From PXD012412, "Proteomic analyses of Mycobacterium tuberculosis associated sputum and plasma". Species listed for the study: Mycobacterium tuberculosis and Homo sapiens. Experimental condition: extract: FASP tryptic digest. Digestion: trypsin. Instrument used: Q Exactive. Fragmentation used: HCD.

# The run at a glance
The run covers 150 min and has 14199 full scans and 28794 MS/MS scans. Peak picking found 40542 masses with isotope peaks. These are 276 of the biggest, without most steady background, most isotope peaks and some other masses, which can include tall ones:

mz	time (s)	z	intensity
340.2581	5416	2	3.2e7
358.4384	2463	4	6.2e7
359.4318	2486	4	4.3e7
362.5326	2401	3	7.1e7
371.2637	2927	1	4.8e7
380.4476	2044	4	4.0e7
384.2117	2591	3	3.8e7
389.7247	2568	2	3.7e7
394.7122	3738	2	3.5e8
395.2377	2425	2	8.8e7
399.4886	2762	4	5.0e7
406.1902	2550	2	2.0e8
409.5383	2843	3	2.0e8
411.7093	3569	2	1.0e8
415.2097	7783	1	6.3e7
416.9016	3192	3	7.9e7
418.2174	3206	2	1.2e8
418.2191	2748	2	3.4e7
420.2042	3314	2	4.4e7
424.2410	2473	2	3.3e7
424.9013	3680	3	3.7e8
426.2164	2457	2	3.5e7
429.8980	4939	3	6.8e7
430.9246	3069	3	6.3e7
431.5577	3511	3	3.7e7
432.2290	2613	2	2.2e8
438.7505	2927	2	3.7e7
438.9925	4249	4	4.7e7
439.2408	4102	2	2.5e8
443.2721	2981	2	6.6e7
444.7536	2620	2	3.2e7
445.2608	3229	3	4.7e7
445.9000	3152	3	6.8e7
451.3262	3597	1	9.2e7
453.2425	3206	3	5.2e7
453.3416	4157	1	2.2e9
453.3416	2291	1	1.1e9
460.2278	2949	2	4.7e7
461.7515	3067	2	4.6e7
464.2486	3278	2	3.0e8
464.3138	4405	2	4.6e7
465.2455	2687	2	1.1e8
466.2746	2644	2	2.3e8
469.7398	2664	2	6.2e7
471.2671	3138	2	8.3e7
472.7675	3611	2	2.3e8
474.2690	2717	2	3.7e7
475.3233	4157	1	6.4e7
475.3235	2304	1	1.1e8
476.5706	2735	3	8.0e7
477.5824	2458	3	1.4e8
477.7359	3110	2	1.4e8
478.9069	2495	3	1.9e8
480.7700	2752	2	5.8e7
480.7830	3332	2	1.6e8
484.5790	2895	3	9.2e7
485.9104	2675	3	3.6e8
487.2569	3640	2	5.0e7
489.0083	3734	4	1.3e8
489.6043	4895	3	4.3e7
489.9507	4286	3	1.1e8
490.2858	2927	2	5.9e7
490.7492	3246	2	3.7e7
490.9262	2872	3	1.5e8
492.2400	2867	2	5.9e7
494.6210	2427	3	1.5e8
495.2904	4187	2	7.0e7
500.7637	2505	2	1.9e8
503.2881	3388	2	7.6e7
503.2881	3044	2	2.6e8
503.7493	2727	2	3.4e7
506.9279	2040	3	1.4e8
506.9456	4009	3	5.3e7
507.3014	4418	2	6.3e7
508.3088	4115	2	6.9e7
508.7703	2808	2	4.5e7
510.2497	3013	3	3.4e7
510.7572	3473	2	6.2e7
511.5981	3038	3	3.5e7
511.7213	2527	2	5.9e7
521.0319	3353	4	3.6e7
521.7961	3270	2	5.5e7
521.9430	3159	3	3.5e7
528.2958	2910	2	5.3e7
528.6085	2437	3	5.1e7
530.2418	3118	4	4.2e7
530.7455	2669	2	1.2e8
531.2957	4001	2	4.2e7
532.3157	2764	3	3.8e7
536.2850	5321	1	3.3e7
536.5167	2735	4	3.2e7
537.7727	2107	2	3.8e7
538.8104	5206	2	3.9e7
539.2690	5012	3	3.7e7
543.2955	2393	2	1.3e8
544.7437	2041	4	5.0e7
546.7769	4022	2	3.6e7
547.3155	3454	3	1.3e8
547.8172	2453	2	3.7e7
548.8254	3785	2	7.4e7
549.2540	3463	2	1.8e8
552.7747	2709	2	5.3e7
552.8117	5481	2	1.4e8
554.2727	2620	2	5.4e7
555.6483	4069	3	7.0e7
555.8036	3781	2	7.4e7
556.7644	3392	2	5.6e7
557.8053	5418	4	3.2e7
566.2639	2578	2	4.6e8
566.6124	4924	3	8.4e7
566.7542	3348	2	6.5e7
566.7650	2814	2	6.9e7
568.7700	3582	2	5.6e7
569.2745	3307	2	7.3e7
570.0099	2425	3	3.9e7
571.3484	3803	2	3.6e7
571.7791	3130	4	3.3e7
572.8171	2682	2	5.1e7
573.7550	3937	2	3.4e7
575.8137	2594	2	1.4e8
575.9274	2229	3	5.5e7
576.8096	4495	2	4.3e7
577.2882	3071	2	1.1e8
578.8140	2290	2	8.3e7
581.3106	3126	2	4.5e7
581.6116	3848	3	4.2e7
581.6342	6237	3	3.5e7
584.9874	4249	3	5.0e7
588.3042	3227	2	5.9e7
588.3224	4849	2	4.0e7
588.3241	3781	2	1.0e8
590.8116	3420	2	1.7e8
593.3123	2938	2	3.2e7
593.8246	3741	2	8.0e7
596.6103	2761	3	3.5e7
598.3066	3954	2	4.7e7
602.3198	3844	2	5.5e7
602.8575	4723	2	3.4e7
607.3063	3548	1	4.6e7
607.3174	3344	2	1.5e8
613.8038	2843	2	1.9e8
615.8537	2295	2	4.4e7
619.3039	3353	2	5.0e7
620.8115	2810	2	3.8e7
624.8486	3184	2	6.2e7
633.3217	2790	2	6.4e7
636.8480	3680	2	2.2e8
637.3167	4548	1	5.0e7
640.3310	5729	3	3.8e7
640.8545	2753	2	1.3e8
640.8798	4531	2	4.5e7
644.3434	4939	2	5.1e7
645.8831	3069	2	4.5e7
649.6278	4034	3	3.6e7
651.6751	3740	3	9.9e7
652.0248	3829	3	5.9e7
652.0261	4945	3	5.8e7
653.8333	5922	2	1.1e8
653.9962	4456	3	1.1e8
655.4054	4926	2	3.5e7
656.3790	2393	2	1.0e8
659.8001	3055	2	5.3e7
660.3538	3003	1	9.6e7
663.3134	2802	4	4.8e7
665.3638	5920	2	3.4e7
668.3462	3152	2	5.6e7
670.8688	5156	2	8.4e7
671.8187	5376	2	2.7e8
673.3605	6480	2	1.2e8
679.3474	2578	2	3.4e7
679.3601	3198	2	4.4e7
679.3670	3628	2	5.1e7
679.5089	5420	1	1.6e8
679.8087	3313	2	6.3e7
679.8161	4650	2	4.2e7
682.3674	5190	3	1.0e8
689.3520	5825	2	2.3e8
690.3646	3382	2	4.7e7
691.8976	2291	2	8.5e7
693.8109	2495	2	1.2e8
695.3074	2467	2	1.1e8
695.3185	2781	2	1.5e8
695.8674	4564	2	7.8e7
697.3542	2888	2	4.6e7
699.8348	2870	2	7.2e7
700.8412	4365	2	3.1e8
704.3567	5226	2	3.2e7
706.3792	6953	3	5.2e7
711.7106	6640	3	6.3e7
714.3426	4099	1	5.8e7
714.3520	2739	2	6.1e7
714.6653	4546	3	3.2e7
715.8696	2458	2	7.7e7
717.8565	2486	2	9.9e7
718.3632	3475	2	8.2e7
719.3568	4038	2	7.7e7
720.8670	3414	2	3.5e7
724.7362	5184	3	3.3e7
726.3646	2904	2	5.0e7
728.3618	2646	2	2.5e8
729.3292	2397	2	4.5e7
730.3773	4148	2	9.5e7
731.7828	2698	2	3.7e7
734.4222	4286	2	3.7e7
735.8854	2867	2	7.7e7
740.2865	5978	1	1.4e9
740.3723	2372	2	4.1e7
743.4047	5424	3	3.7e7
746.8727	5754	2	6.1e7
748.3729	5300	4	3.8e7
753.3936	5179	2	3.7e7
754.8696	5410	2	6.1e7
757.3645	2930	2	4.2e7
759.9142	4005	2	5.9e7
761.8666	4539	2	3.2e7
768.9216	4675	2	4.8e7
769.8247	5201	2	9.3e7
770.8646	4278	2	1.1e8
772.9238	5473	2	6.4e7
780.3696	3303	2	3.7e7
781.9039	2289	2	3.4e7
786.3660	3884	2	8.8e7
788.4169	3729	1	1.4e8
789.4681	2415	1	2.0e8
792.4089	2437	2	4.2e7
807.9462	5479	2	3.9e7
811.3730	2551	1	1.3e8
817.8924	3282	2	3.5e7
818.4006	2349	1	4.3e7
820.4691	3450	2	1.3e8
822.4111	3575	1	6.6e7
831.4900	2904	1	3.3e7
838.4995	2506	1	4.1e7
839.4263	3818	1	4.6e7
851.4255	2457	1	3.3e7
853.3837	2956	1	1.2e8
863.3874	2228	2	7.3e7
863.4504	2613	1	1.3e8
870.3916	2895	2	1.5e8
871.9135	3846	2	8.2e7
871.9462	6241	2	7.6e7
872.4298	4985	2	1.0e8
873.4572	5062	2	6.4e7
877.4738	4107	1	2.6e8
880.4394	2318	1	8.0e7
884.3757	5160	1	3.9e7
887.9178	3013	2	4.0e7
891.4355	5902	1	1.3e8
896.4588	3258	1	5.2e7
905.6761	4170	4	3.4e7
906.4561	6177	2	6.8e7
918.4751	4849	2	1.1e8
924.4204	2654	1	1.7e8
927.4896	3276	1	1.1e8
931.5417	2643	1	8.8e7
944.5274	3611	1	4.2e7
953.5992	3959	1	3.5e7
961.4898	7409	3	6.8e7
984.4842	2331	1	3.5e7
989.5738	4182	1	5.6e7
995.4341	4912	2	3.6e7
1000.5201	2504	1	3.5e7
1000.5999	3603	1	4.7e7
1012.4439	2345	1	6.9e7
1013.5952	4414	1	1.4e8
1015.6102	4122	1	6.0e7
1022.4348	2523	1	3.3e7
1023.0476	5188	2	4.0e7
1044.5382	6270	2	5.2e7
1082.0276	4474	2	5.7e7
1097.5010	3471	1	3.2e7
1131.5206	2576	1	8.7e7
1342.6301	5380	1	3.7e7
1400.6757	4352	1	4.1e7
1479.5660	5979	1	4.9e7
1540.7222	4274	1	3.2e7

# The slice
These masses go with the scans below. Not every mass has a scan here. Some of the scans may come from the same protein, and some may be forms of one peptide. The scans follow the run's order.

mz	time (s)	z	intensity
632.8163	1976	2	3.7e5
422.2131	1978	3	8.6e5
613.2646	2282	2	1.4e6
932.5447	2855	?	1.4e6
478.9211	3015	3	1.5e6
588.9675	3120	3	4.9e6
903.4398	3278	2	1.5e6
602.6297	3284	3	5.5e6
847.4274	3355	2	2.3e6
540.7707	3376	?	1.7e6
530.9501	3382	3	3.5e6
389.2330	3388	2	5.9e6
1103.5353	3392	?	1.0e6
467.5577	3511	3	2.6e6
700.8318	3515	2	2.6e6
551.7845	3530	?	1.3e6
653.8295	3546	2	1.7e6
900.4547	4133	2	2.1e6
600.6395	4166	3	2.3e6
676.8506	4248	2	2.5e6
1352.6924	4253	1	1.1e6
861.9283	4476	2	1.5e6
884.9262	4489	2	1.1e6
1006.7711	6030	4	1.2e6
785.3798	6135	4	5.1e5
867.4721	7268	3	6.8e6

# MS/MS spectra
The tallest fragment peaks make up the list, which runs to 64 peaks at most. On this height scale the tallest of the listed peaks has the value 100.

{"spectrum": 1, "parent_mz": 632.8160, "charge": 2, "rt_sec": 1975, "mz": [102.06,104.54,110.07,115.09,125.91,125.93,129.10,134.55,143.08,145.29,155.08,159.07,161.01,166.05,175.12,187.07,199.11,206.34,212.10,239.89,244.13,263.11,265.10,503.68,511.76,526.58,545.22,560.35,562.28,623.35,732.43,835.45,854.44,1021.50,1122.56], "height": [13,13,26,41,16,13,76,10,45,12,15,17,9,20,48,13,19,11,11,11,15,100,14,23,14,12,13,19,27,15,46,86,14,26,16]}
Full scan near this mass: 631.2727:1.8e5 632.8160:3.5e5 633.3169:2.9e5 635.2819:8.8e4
Rank 1: AATGECTATVGKR
Confidence: 99%
Protein: Kininogen-1 (KNG1, P01042)
Labelled peaks: 835.45 (y8); 175.12 (y1); 732.43 (y7); 143.08 (b2); 115.09 (a2); 1021.50 (y10); 560.35 (y5); 1122.56 (y11); 244.13 (b3); 102.06 (imm E)

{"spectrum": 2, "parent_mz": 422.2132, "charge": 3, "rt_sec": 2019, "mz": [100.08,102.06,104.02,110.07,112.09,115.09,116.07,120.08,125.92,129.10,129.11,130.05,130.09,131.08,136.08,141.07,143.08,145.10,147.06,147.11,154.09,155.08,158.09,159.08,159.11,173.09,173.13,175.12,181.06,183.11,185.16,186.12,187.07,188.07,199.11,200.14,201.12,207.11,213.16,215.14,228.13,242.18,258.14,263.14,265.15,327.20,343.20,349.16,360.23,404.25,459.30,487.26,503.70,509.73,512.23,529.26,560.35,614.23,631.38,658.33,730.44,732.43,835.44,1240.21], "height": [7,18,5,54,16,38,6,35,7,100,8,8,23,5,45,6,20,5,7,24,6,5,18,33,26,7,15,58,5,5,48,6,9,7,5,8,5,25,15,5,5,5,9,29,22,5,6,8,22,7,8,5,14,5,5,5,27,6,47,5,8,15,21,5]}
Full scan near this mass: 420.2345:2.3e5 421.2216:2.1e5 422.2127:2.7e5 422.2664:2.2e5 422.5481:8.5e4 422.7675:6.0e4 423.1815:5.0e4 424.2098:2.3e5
Same neutral mass as scan 1, at another charge. Shared peaks include scan 1's b2, y1, y5, y7 and y8.
Rank 1: AATGECTATVGKR
Confidence: 99%
Protein: Kininogen-1 (KNG1, P01042)
Labelled peaks: 175.12 (y1); 115.09 (a2); 560.35 (y5); 360.23 (y3); 835.44 (y8); 143.08 (b2); 158.09 (y1-17); 102.06 (imm E); 112.09 (imm R-17); 732.43 (y7); 258.14 (TVG internal); 459.30 (y4); 343.20 (y3-17)

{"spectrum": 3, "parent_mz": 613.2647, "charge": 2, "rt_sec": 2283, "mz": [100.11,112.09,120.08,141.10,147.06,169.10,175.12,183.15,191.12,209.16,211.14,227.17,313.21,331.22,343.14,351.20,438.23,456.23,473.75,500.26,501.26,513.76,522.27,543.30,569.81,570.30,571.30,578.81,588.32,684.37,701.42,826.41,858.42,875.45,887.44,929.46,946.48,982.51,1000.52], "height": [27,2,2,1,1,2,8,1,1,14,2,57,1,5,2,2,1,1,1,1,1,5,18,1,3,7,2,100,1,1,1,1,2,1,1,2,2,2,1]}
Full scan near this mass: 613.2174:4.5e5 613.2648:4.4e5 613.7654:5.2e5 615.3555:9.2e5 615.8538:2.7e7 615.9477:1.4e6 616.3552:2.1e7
Rank 1: no confident match

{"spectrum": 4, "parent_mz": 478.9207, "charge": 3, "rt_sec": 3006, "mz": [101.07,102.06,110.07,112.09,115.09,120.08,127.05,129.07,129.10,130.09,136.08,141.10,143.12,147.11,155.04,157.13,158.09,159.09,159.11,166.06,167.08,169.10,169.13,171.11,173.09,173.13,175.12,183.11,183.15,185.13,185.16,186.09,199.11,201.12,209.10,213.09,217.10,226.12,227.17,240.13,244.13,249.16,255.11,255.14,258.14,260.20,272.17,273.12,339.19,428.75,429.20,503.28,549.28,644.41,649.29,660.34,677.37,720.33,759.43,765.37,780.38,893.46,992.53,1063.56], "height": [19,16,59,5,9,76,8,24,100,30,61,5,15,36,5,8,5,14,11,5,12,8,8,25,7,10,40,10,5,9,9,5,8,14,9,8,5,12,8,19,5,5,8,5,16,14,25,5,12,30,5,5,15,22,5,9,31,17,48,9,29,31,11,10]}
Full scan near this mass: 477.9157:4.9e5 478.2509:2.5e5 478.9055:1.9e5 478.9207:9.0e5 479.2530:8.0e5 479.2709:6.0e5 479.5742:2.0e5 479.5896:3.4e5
Rank 1: AGGSVAVLCPYNRK
Confidence: 99%
Protein: Polymeric immunoglobulin receptor (PIGR, P01833)
Labelled peaks: 129.10 (y1-18); 136.08 (imm Y); 147.11 (y1); 893.46 (y7); 677.37 (y5); 130.09 (y1-17); 780.38 (y6); 129.07 (b2); 101.07 (a2); 240.13 (SVA-18 internal); 258.14 (SVA internal); 226.12 (GSV-18 internal); 339.19 (y5^2); 992.53 (y8); 1063.56 (y9); 660.34 (y5-17); 255.11 (b4-18); 186.09 (b3); 273.12 (b4); 158.09 (a3); 244.13 (GSV internal); 112.09 (imm R-17)

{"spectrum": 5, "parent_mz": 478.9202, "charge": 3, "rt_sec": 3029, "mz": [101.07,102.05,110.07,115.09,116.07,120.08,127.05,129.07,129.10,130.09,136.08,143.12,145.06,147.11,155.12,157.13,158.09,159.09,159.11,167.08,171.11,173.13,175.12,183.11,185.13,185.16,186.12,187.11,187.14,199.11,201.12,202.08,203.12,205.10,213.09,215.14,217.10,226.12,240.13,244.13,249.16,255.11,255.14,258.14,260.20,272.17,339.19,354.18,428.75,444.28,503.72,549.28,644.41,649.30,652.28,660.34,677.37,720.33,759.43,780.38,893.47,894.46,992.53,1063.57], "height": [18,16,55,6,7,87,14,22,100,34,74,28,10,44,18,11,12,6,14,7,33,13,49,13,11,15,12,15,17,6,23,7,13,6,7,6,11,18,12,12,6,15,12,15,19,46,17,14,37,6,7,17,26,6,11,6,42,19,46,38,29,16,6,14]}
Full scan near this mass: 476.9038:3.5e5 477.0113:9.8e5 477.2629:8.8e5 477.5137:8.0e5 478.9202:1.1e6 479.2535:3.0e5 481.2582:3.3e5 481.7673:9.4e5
The same precursor as scan 4 and at about the same time. The peaks in common include scan 4's b2, y1, y5, y5^2, y6, y7, y8 and y9.
Rank 1: AGGSVAVLCPYNRK
Confidence: 99%
Protein: Polymeric immunoglobulin receptor (PIGR, P01833)
Labelled peaks: 129.10 (y1-18); 136.08 (imm Y); 147.11 (y1); 677.37 (y5); 780.38 (y6); 130.09 (y1-17); 893.47 (y7); 129.07 (b2); 101.07 (a2); 226.12 (GSV-18 internal); 339.19 (y5^2); 255.11 (b4-18); 258.14 (SVA internal); 1063.57 (y9); 354.18 (b5-18); 158.09 (a3); 240.13 (SVA-18 internal); 244.13 (GSV internal); 202.08 (GGS internal); 992.53 (y8); 660.34 (y5-17)

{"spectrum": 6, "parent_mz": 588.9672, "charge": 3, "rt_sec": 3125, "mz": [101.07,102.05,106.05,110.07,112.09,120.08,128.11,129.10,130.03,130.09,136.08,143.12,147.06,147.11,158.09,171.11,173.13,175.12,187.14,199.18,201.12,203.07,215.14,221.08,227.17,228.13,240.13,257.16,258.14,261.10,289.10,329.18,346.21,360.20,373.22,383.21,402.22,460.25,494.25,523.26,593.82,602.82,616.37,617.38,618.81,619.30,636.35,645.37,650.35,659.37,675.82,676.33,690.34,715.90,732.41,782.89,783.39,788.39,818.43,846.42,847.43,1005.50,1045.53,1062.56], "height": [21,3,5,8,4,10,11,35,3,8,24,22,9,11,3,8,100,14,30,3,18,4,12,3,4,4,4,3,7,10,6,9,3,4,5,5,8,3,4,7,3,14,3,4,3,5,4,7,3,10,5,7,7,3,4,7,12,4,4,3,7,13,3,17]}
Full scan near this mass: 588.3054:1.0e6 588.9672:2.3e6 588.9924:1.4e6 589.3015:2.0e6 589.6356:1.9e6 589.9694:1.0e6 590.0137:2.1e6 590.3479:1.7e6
Rank 1: TVTINC[+71.0371]PFKTENAQK
Confidence: 90%
Protein: Polymeric immunoglobulin receptor (PIGR, P01833)
Labelled peaks: 173.13 (a2); 129.10 (y1-18); 101.07 (imm Q); 201.12 (b2); 1062.56 (y9); 783.39 (y13^2+i); 147.11 (y1); 120.08 (imm F); 329.18 (y3-17); 130.09 (y1-17); 690.34 (y6); 523.26 (y9-17^2); 258.14 (y2-17); 676.33 (y11^2+i); 782.89 (y13^2); 675.82 (y11^2); 619.30 (y10^2+i); 373.22 (PFK internal); 818.43 (y7); 102.05 (imm E); 257.16 (y2-18); 618.81 (y10^2); 1045.53 (y9-17); 346.21 (y3); 460.25 (y4)

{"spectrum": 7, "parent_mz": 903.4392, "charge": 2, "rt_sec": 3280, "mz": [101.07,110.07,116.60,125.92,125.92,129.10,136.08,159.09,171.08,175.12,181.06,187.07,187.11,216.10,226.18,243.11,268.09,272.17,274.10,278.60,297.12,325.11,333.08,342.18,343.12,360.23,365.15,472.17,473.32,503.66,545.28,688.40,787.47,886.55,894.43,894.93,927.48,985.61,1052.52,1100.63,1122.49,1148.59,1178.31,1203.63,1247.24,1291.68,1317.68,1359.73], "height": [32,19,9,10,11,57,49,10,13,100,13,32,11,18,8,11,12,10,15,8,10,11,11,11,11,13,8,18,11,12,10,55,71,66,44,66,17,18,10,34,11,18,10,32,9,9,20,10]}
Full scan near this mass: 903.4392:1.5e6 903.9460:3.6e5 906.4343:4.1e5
Rank 1: QSSGENCDVVVNTLGKR
Confidence: 99%
Protein: Polymeric immunoglobulin receptor (PIGR, P01833)
Labelled peaks: 175.12 (y1); 787.47 (y7); 894.93 (prec-17^2); 886.55 (y8); 688.40 (y6); 894.43 (prec-18^2); 1100.63 (y10); 101.07 (a1); 1203.63 (y11); 187.07 (GE internal); 1317.68 (y12); 216.10 (b2); 472.17 (b5-17); 985.61 (y9); 274.10 (SGE internal); 360.23 (y3); 473.32 (y4); 333.08 (NCD internal); 343.12 (b4-17)

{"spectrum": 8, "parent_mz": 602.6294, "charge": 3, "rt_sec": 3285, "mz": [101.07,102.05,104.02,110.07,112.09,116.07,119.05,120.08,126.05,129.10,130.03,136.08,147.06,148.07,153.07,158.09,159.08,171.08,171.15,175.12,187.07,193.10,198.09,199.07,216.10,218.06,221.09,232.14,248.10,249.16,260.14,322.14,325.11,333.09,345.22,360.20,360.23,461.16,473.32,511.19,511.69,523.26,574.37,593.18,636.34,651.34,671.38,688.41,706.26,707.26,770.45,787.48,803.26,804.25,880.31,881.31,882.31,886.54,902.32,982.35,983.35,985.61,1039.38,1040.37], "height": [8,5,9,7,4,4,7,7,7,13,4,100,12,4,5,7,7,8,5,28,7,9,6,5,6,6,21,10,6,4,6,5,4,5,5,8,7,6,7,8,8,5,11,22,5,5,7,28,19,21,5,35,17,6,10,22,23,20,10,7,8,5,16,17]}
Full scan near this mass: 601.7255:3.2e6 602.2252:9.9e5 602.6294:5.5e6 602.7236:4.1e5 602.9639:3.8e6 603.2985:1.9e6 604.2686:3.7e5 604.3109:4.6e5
The same neutral mass as scan 7, in a different charge state and at about the same time. Recurring here: scan 7's b2, y1, y3, y4, y6, y7, y8 and y9.
Rank 1: QSSGENCDVVVNTLGKR
Confidence: 99%
Protein: Polymeric immunoglobulin receptor (PIGR, P01833)
Labelled peaks: 787.48 (y7); 688.41 (y6); 175.12 (y1); 886.54 (y8); 803.26 (b8-18); 574.37 (y5); 902.32 (b9-18); 101.07 (a1); 158.09 (y1-17); 360.23 (y3); 473.32 (y4); 671.38 (y6-17); 216.10 (b2); 198.09 (b2-18); 102.05 (imm E); 770.45 (y7-17); 985.61 (y9); 333.09 (NCD internal); 199.07 (b2-17); 112.09 (imm R-17)

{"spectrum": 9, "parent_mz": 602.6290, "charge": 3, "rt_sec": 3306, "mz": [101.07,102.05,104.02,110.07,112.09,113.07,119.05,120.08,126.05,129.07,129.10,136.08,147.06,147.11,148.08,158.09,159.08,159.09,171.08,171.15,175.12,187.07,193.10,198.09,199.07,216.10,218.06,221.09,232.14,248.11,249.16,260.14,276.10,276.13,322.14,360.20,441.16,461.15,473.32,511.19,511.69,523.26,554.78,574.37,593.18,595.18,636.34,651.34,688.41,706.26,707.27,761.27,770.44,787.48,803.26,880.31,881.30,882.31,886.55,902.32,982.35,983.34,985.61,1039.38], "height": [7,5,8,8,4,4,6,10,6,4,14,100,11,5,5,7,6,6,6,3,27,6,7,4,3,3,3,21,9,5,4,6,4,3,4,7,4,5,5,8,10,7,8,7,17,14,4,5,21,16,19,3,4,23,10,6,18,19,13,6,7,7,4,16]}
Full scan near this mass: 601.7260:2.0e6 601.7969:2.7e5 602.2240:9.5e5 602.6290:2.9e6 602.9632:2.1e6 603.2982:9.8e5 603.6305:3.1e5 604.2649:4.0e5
The same precursor as scan 8 and at about the same time. The peaks in common include that scan's b2, y1, y4, y5, y6, y7, y8 and y9.
Rank 1: QSSGENCDVVVNTLGKR
Confidence: 99%
Protein: Polymeric immunoglobulin receptor (PIGR, P01833)
Labelled peaks: 175.12 (y1); 787.48 (y7); 688.41 (y6); 886.55 (y8); 803.26 (b8-18); 101.07 (a1); 158.09 (y1-17); 574.37 (y5); 902.32 (b9-18); 473.32 (y4); 102.05 (imm E); 770.44 (y7-17); 985.61 (y9); 198.09 (b2-18); 112.09 (imm R-17); 216.10 (b2); 199.07 (b2-17)

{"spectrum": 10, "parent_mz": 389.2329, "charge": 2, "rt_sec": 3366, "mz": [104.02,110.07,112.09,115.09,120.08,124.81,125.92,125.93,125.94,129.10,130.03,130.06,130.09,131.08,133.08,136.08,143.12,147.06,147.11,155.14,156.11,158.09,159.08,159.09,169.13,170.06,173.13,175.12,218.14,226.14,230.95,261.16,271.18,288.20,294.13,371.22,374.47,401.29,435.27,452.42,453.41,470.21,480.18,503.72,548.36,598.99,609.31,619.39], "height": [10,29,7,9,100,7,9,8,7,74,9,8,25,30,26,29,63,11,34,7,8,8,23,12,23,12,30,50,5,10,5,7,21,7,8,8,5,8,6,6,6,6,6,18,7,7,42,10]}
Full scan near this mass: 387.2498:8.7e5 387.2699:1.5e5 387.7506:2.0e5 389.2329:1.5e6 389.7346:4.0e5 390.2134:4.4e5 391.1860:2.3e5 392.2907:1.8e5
Rank 1: SAAFLLR
Confidence: 75%
Alternative assignments: none of these (prob. 25%)
Labelled peaks: 120.08 (imm F); 175.12 (y1); 131.08 (a2); 159.08 (b2); 271.18 (y2-17); 619.39 (y5); 158.09 (y1-17); 401.29 (y3); 288.20 (y2); 112.09 (imm R-17); 548.36 (y4)

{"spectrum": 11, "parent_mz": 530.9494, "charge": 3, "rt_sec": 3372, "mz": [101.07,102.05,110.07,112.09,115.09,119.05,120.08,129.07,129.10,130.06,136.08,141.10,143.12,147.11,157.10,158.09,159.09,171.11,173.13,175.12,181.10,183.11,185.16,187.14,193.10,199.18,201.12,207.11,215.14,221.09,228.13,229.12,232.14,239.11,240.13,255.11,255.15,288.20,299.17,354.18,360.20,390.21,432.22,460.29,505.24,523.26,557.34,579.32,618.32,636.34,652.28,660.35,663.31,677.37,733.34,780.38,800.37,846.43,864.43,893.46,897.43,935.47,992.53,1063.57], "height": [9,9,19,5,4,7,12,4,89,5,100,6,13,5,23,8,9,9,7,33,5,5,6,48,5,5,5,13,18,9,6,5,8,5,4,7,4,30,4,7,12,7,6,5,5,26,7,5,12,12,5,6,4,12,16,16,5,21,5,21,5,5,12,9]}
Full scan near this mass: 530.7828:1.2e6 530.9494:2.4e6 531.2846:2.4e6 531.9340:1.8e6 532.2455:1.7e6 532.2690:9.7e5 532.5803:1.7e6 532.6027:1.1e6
Relative to scan 4, the neutral mass is about 156.09 Da heavier. Shared peaks include scan 4's y1, y5, y6, y7, y8 and y9.
Rank 1: GVAGGSVAVLCPYNRK
Confidence: 99%
Protein: Polymeric immunoglobulin receptor (PIGR, P01833)
Labelled peaks: 136.08 (imm Y); 129.10 (a2); 157.10 (b2); 893.46 (y7); 780.38 (y6); 677.37 (y5); 992.53 (y8); 1063.57 (y9); 228.13 (b3); 147.11 (y1); 112.09 (imm R-17)

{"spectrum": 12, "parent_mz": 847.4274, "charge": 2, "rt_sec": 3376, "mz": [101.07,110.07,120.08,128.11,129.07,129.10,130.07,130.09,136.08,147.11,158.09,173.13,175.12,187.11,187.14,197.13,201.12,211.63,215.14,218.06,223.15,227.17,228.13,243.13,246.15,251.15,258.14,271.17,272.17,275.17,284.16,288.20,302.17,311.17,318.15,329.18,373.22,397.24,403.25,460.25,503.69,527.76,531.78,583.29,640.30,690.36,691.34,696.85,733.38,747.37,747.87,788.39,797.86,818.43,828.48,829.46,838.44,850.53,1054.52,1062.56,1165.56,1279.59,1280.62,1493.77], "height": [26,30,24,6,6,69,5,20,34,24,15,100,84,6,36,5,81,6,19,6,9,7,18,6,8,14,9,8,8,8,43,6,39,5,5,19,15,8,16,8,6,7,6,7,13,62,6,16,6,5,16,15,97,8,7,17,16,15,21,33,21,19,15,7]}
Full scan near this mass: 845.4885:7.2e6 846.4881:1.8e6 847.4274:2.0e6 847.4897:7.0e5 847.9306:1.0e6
Relative to scan 6, the neutral mass is about 71.04 Da lighter. The peaks in common include that scan's b2, y1, y4, y7 and y9. Moved by the same mass, divided by the ion's charge: scan 6's y3 to 275.17 (y2 here), y10^2 to 583.29, y11^2 to 640.30, y13^2 to 747.37.
Rank 1: TVTINCPFKTENAQK
Confidence: 99%
Protein: Polymeric immunoglobulin receptor (PIGR, P01833)
Labelled peaks: 173.13 (a2); 201.12 (b2); 129.10 (y1-18); 284.16 (b3-18); 302.17 (b3); 187.14 (TI-28 internal); 1062.56 (y9); 101.07 (imm Q); 120.08 (imm F); 147.11 (y1); 1165.56 (y10); 130.09 (y1-17); 215.14 (TI internal); 329.18 (y3-17); 228.13 (IN internal); 696.85 (y12^2); 788.39 (y14-17^2); 373.22 (PFK internal); 640.30 (y11^2); 258.14 (y2-17); 818.43 (y7); 275.17 (y2); 397.24 (b4-18); 460.25 (y4); 583.29 (y10^2); 218.06 (NC internal); 531.78 (y9^2); 747.37 (y13^2); 197.13 (TI-18 internal)

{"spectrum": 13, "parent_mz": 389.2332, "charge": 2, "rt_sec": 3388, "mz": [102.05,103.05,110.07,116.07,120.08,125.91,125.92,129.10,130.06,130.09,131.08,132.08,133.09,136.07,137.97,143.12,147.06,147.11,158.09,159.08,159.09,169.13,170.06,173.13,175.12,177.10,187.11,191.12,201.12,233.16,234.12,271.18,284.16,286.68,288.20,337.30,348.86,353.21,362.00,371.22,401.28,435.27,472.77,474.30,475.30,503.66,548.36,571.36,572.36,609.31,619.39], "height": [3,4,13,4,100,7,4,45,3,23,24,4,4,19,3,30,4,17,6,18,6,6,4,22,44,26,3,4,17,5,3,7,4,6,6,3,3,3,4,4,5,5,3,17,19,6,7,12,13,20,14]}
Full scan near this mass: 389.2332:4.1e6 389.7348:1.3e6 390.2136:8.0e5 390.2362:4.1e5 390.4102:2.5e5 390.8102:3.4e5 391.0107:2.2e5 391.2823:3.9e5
Rank 1: SAAFLLR
Confidence: 80%
Alternative assignments: none of these (prob. 20%)
Labelled peaks: 120.08 (imm F); 175.12 (y1); 131.08 (a2); 159.08 (b2); 619.39 (y5); 271.18 (y2-17); 548.36 (y4); 158.09 (y1-17); 288.20 (y2); 401.28 (y3)

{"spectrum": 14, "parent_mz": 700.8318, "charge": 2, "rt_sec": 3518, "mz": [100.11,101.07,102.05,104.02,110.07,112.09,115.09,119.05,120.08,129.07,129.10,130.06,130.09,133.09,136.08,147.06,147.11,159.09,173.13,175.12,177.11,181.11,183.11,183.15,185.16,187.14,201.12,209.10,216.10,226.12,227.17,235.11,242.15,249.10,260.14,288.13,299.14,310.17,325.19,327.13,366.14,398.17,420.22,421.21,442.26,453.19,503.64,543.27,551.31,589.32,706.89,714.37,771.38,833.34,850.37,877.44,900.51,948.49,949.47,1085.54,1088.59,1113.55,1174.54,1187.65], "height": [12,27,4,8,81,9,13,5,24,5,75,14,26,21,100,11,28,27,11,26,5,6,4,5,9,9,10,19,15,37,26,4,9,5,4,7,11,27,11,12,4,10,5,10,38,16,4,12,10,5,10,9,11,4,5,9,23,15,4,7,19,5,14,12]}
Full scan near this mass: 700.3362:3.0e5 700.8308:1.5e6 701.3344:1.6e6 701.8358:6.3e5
Rank 1: WEHAYYLQYK
Confidence: 99%
Protein: Superoxide dismutase [Mn], mitochondrial (SOD2, P04179)
Labelled peaks: 136.08 (imm Y); 110.07 (imm H); 129.10 (y1-18); 147.11 (y1); 101.07 (imm Q); 159.09 (imm W); 310.17 (y2); 130.09 (y1-17); 453.19 (b3); 948.49 (y7); 543.27 (y8^2); 421.21 (y3-17); 398.17 (AYY internal); 551.31 (y4); 877.44 (y6); 714.37 (y5); 1085.54 (y8); 288.13 (a2); 420.22 (y3-18); 102.05 (imm E)

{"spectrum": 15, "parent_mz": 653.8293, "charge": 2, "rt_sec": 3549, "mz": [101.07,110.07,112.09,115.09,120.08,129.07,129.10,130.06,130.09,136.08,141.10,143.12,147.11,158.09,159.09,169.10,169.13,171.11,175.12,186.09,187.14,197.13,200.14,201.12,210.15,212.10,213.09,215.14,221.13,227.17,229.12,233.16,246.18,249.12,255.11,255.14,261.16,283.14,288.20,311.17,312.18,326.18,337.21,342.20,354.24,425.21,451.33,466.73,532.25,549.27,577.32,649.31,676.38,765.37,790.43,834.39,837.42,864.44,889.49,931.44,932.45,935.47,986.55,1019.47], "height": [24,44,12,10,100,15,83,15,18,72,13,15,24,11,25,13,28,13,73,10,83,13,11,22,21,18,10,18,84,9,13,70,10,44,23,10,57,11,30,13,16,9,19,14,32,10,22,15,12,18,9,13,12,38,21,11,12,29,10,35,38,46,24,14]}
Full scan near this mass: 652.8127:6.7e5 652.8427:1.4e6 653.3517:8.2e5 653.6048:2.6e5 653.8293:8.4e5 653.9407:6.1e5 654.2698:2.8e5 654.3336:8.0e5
Relative to scan 5, the neutral mass is about 128.09 Da lighter. The peaks in common include that scan's b2. Shifted by that mass: scan 5's y5 to 549.27 (y4 here), y7 to 765.37 (y6 here), y8 to 864.44 (y7 here), y9 to 935.47 (y8 here).
Rank 1: AGGSVAVLCPYNR
Confidence: 99%
Protein: Polymeric immunoglobulin receptor (PIGR, P01833)
Labelled peaks: 175.12 (y1); 136.08 (imm Y); 935.47 (y8); 765.37 (y6); 864.44 (y7); 101.07 (a2); 255.11 (b4-18); 549.27 (y4); 129.07 (b2); 837.42 (b10-18); 112.09 (imm R-17); 532.25 (y4-17); 158.09 (a3); 425.21 (b6-18); 186.09 (b3)

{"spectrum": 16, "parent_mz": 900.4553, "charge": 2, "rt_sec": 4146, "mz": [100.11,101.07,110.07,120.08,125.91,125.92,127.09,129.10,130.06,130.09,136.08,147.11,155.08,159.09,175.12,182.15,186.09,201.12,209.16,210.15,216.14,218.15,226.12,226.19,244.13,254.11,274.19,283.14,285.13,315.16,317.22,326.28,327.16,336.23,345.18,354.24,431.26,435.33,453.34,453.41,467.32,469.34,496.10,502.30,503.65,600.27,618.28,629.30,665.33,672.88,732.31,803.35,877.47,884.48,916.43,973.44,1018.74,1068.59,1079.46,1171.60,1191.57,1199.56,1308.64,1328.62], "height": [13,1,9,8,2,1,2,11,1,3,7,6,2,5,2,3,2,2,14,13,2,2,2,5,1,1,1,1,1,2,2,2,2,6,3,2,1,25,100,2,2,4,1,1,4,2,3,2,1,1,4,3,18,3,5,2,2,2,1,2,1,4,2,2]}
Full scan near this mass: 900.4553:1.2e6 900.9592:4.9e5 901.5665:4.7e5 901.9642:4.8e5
Rank 1: GSVTFHCALGPEVANVAK
Confidence: 99%
Protein: Polymeric immunoglobulin receptor (PIGR, P01833)
Labelled peaks: 129.10 (y1-18); 110.07 (imm H); 120.08 (imm F); 147.11 (y1); 916.43 (b9); 732.31 (b7); 1199.56 (b12); 130.09 (y1-17); 884.48 (y9); 803.35 (b8); 345.18 (b4); 1171.60 (y12); 317.22 (y3); 226.12 (b3-18); 629.30 (b6); 600.27 (b12^2); 327.16 (b4-18); 1068.59 (y11); 201.12 (y2-17); 218.15 (y2); 973.44 (b10); 216.14 (a3); 431.26 (y4); 502.30 (y5); 244.13 (b3)

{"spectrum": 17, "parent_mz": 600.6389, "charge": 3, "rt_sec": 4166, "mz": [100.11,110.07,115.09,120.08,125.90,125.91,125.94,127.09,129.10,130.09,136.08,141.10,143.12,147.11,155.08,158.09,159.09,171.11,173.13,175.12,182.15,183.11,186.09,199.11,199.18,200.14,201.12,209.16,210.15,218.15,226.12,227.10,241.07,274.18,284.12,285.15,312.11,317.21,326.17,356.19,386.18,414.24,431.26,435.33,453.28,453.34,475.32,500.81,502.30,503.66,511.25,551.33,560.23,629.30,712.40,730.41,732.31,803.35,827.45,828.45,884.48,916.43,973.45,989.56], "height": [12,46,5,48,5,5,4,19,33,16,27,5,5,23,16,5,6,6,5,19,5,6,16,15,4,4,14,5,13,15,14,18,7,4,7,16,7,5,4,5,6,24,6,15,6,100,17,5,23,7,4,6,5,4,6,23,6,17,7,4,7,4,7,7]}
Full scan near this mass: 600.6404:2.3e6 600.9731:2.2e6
Same neutral mass as scan 16, at another charge and at about the same time. Shared peaks include that scan's b9, b10, y1, y2, y3, y4, y5 and y9.
Rank 1: GSVTFHCALGPEVANVAK
Confidence: 99%
Protein: Polymeric immunoglobulin receptor (PIGR, P01833)
Labelled peaks: 120.08 (imm F); 110.07 (imm H); 129.10 (y1-18); 414.24 (y8^2); 147.11 (y1); 730.41 (y7); 502.30 (y5); 803.35 (b8); 285.15 (VAN internal); 130.09 (y1-17); 218.15 (y2); 201.12 (y2-17); 226.12 (b3-18); 312.11 (HCA internal); 284.12 (GPE internal); 827.45 (y8); 973.45 (b10); 884.48 (y9); 386.18 (TFH internal); 712.40 (y7-18); 431.26 (y4); 732.31 (b7); 317.21 (y3); 356.19 (ANVA internal); 511.25 (PEVAN internal); 828.45 (y16^2); 629.30 (b6); 916.43 (b9); 200.14 (y2-18); 326.17 (PEV internal)

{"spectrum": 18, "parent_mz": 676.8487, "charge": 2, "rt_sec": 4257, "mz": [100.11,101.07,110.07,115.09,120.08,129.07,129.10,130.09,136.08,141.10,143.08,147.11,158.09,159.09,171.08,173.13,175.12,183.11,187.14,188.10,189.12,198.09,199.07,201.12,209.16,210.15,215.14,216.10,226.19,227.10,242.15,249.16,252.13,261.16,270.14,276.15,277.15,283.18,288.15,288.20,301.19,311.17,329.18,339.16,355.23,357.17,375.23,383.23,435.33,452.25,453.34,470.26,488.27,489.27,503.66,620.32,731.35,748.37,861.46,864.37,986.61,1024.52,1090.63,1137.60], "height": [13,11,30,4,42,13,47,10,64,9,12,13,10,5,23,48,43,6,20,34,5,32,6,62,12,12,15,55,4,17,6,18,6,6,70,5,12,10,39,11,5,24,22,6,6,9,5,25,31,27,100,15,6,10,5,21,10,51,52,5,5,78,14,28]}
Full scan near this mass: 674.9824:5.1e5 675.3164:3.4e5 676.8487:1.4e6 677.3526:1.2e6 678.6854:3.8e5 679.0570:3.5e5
Rank 1: NTLYLQMNSLR
Confidence: 99%
Protein: Immunoglobulin heavy variable 3-74 (IGHV3-74, A0A0B4J1X5) (or a close relative)
Labelled peaks: 1024.52 (y8); 136.08 (imm Y); 216.10 (b2); 861.46 (y7); 748.37 (y6); 175.12 (y1); 188.10 (a2); 198.09 (b2-18); 1137.60 (y9); 311.17 (b3-18); 329.18 (b3); 620.32 (y5); 101.07 (imm Q); 288.20 (y2); 731.35 (y6-17); 158.09 (y1-17); 489.27 (y4); 199.07 (b2-17); 301.19 (a3); 375.23 (y3)

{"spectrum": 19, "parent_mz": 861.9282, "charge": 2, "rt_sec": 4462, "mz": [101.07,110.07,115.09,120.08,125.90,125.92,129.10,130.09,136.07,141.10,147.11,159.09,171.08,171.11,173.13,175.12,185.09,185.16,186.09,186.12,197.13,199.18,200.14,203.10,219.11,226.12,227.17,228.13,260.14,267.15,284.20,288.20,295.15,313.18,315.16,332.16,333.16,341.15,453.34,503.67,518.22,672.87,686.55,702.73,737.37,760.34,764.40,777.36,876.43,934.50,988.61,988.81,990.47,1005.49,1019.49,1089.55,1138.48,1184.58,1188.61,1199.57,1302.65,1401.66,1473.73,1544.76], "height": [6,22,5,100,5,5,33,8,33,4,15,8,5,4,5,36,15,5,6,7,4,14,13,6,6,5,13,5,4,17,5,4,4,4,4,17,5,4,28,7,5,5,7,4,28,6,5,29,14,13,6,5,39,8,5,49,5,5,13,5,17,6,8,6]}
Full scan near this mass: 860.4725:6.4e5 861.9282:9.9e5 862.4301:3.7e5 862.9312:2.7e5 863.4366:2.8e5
Rank 1: TTFANVVNVCGNQSIR
Confidence: 99%
Protein: Eosinophil cationic protein (RNASE3, P12724)
Labelled peaks: 120.08 (imm F); 1089.55 (y10); 990.47 (y9); 175.12 (y1); 777.36 (y7); 332.16 (b3-18); 1302.65 (y12); 185.09 (b2-18); 876.43 (y8); 1188.61 (y11); 186.09 (AN internal); 219.11 (FA internal); 760.34 (y7-17); 101.07 (imm Q); 203.10 (b2); 518.22 (b5-17); 333.16 (FAN internal); 288.20 (y2)

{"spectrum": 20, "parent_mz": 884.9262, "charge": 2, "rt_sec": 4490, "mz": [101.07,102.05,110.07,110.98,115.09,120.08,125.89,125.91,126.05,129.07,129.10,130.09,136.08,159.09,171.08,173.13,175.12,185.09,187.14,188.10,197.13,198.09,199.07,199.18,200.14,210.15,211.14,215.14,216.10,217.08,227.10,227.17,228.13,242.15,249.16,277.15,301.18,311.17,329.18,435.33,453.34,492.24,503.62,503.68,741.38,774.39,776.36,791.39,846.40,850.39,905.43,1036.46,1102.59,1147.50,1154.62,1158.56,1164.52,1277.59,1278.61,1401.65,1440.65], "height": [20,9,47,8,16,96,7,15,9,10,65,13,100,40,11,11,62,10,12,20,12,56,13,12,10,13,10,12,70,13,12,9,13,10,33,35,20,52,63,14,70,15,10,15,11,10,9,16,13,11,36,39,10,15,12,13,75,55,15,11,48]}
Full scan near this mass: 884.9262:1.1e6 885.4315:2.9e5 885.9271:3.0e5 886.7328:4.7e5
Compared with scan 18, this peptide measures about 416.15 Da heavier. Recurring here: that scan's b2 and b3. Shifted by that mass: scan 18's y3 to 791.39 (y7 here), y4 to 905.43 (y8 here), y5 to 1036.46 (y9 here), y6 to 1164.52 (y10 here).
Rank 1: NTLYLQMNSLRAEDT
Confidence: 99%
Protein: Immunoglobulin heavy variable 3-74 (IGHV3-74, A0A0B4J1X5) (or a close relative)
Labelled peaks: 136.08 (imm Y); 1164.52 (y10); 216.10 (b2); 329.18 (b3); 198.09 (b2-18); 311.17 (b3-18); 1036.46 (y9); 905.43 (y8); 188.10 (a2); 301.18 (a3); 101.07 (imm Q); 791.39 (y7); 1147.50 (y10-17); 492.24 (b4); 199.07 (b2-17); 217.08 (y2-18); 102.05 (y1-18)

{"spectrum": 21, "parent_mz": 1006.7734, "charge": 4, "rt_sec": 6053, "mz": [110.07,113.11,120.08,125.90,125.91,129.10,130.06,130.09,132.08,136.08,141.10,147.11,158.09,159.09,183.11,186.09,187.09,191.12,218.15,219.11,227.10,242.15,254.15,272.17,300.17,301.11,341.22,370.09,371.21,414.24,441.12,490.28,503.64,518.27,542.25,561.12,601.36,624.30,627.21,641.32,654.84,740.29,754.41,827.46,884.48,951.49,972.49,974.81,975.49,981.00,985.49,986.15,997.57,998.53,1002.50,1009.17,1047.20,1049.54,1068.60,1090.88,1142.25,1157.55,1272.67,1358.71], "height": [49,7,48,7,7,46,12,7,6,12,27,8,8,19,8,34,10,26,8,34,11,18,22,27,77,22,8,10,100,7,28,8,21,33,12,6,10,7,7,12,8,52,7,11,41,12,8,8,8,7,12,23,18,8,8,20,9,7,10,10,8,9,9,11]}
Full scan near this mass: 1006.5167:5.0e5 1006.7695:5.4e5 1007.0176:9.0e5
Rank 1: NADLQVLKPEPELVYEDLRGSVTFHCALGPEVANVAK isolated at M+2
Confidence: 90%
Protein: Polymeric immunoglobulin receptor (PIGR, P01833)
Labelled peaks: 110.07 (imm H); 120.08 (imm F); 129.10 (y1-18); 884.48 (y9); 186.09 (b2); 301.11 (b3); 1009.17 (b27^3); 997.57 (y10); 242.15 (ALG internal); 136.08 (imm Y); 542.25 (b5); 641.32 (b6); 985.49 (b26^3); 827.46 (y8); 187.09 (b2+i); 1068.60 (y11); 601.36 (y6); 490.28 (b9^2); 147.11 (y1); 341.22 (LQV internal); 158.09 (a2); 654.84 (y13^2); 218.15 (y2); 130.09 (y1-17); 754.41 (b7); 414.24 (y8^2); 624.30 (b6-17)

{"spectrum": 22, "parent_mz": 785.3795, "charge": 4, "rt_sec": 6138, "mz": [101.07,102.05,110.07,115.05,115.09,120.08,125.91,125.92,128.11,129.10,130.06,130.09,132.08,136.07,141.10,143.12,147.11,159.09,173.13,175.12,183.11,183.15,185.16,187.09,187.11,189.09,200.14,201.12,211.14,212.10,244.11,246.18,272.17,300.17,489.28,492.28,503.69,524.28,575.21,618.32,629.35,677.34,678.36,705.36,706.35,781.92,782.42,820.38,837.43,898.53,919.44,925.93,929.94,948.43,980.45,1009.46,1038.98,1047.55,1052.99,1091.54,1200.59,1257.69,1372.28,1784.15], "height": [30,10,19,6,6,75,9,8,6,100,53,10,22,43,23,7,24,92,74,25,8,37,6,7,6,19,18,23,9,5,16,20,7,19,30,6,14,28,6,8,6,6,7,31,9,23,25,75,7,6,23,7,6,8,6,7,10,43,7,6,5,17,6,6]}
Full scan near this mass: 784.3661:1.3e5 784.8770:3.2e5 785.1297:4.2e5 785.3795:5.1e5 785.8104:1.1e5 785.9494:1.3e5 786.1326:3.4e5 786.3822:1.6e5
Rank 1: SIKYWCLWEGAQN[+0.9840]GRCPLLVDSEGWVK
Confidence: 85%
Alternative assignments: none of these (prob. 15%)
Protein: Polymeric immunoglobulin receptor (PIGR, P01833)
Labelled peaks: 129.10 (y1-18); 159.09 (imm W); 820.38 (y7); 173.13 (a2); 136.07 (imm Y); 705.36 (y6); 489.28 (y4); 101.07 (imm Q); 147.11 (y1); 919.44 (y8); 201.12 (b2); 246.18 (y2); 102.05 (imm E); 130.09 (y1-17); 183.11 (b2-18); 618.32 (y5); 678.36 (b5); 837.43 (y15^2); 492.28 (b4)

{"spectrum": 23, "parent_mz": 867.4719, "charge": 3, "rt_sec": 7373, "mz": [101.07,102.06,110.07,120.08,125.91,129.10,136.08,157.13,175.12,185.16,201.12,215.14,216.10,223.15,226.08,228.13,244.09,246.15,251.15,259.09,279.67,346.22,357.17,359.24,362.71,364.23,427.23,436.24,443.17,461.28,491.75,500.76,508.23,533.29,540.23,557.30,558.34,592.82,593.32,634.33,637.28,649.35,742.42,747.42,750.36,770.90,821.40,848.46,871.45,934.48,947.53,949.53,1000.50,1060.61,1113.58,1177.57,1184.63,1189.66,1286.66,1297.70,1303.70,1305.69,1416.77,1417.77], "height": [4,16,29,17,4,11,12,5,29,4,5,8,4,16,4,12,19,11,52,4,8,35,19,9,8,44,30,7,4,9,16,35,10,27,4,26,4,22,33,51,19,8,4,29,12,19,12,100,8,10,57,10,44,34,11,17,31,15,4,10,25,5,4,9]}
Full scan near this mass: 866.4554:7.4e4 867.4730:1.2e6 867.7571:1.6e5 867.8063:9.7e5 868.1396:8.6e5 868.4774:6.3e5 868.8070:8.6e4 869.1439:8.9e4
Rank 1: VQEVLLSSGEAALAKDTPPAHPITR
Confidence: 20%
Alternative assignments: TPYPRPRGTTVSVQQLFSTLPVR (prob. 10%); none of these (prob. 70%)
Another sequence also explains some of the peaks.
Protein: Microtubule organization protein AKNA (AKNA, Q7Z591), if the peptide is right
Labelled peaks (top candidate): 1184.63 (b12); 110.07 (imm H); 175.12 (y1); 1303.70 (y12); 357.17 (b3); 102.06 (imm E); 228.13 (b2); 1113.58 (b11); 1297.70 (b13); 436.24 (y8-17^2); 1416.77 (y13); 1286.66 (y12-17); 101.07 (imm Q)

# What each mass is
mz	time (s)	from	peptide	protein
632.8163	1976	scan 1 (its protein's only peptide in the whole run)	AATGECTATVGKR	KNG1 (rests on one peptide)
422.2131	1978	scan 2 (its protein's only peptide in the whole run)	AATGECTATVGKR	KNG1 (rests on one peptide)
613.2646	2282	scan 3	unknown	-
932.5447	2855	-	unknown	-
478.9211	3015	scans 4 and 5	AGGSVAVLCPYNRK	PIGR
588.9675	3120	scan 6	TVTINC[+71.0371]PFKTENAQK	PIGR
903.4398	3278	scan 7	QSSGENCDVVVNTLGKR	PIGR
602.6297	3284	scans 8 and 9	QSSGENCDVVVNTLGKR	PIGR
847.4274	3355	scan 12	TVTINCPFKTENAQK	PIGR
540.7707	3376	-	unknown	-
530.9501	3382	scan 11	GVAGGSVAVLCPYNRK	PIGR
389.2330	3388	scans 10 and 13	SAAFLLR (uncertain)	-
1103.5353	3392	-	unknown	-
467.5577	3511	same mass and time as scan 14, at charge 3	WEHAYYLQYK	SOD2
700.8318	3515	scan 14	WEHAYYLQYK	SOD2
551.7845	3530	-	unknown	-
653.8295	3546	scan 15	AGGSVAVLCPYNR	PIGR
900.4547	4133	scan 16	GSVTFHCALGPEVANVAK	PIGR
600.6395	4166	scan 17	GSVTFHCALGPEVANVAK	PIGR
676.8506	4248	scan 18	NTLYLQMNSLR	IGHV3-74 (or a close relative)
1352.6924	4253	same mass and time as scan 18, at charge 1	NTLYLQMNSLR	IGHV3-74 (or a close relative)
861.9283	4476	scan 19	TTFANVVNVCGNQSIR	RNASE3
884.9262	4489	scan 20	NTLYLQMNSLRAEDT	IGHV3-74 (or a close relative)
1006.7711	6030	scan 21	NADLQVLKPEPELVYEDLRGSVTFHCALGPEVANVAK isolated at M+2	PIGR
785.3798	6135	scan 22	SIKYWCLWEGAQN[+0.9840]GRCPLLVDSEGWVK	PIGR
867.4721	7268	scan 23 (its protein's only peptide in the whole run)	VQEVLLSSGEAALAKDTPPAHPITR (only a guess)	AKNA, if the peptide is right (rests on one peptide)

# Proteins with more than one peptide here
- Scans 4, 5, 6, 7, 8, 9, 11, 12, 15, 16, 17, 21 and 22: 8 peptides of Polymeric immunoglobulin receptor (PIGR, P01833). These scans cover residues 147-161, 232-268, 273-289, 361-376 and 380-406 of its 764 residues.
- Scans 18 and 20: 2 peptides of Immunoglobulin heavy variable 3-74 (IGHV3-74, A0A0B4J1X5). These scans cover residues 96-110 of its 117 residues. Each could also come from a close relative.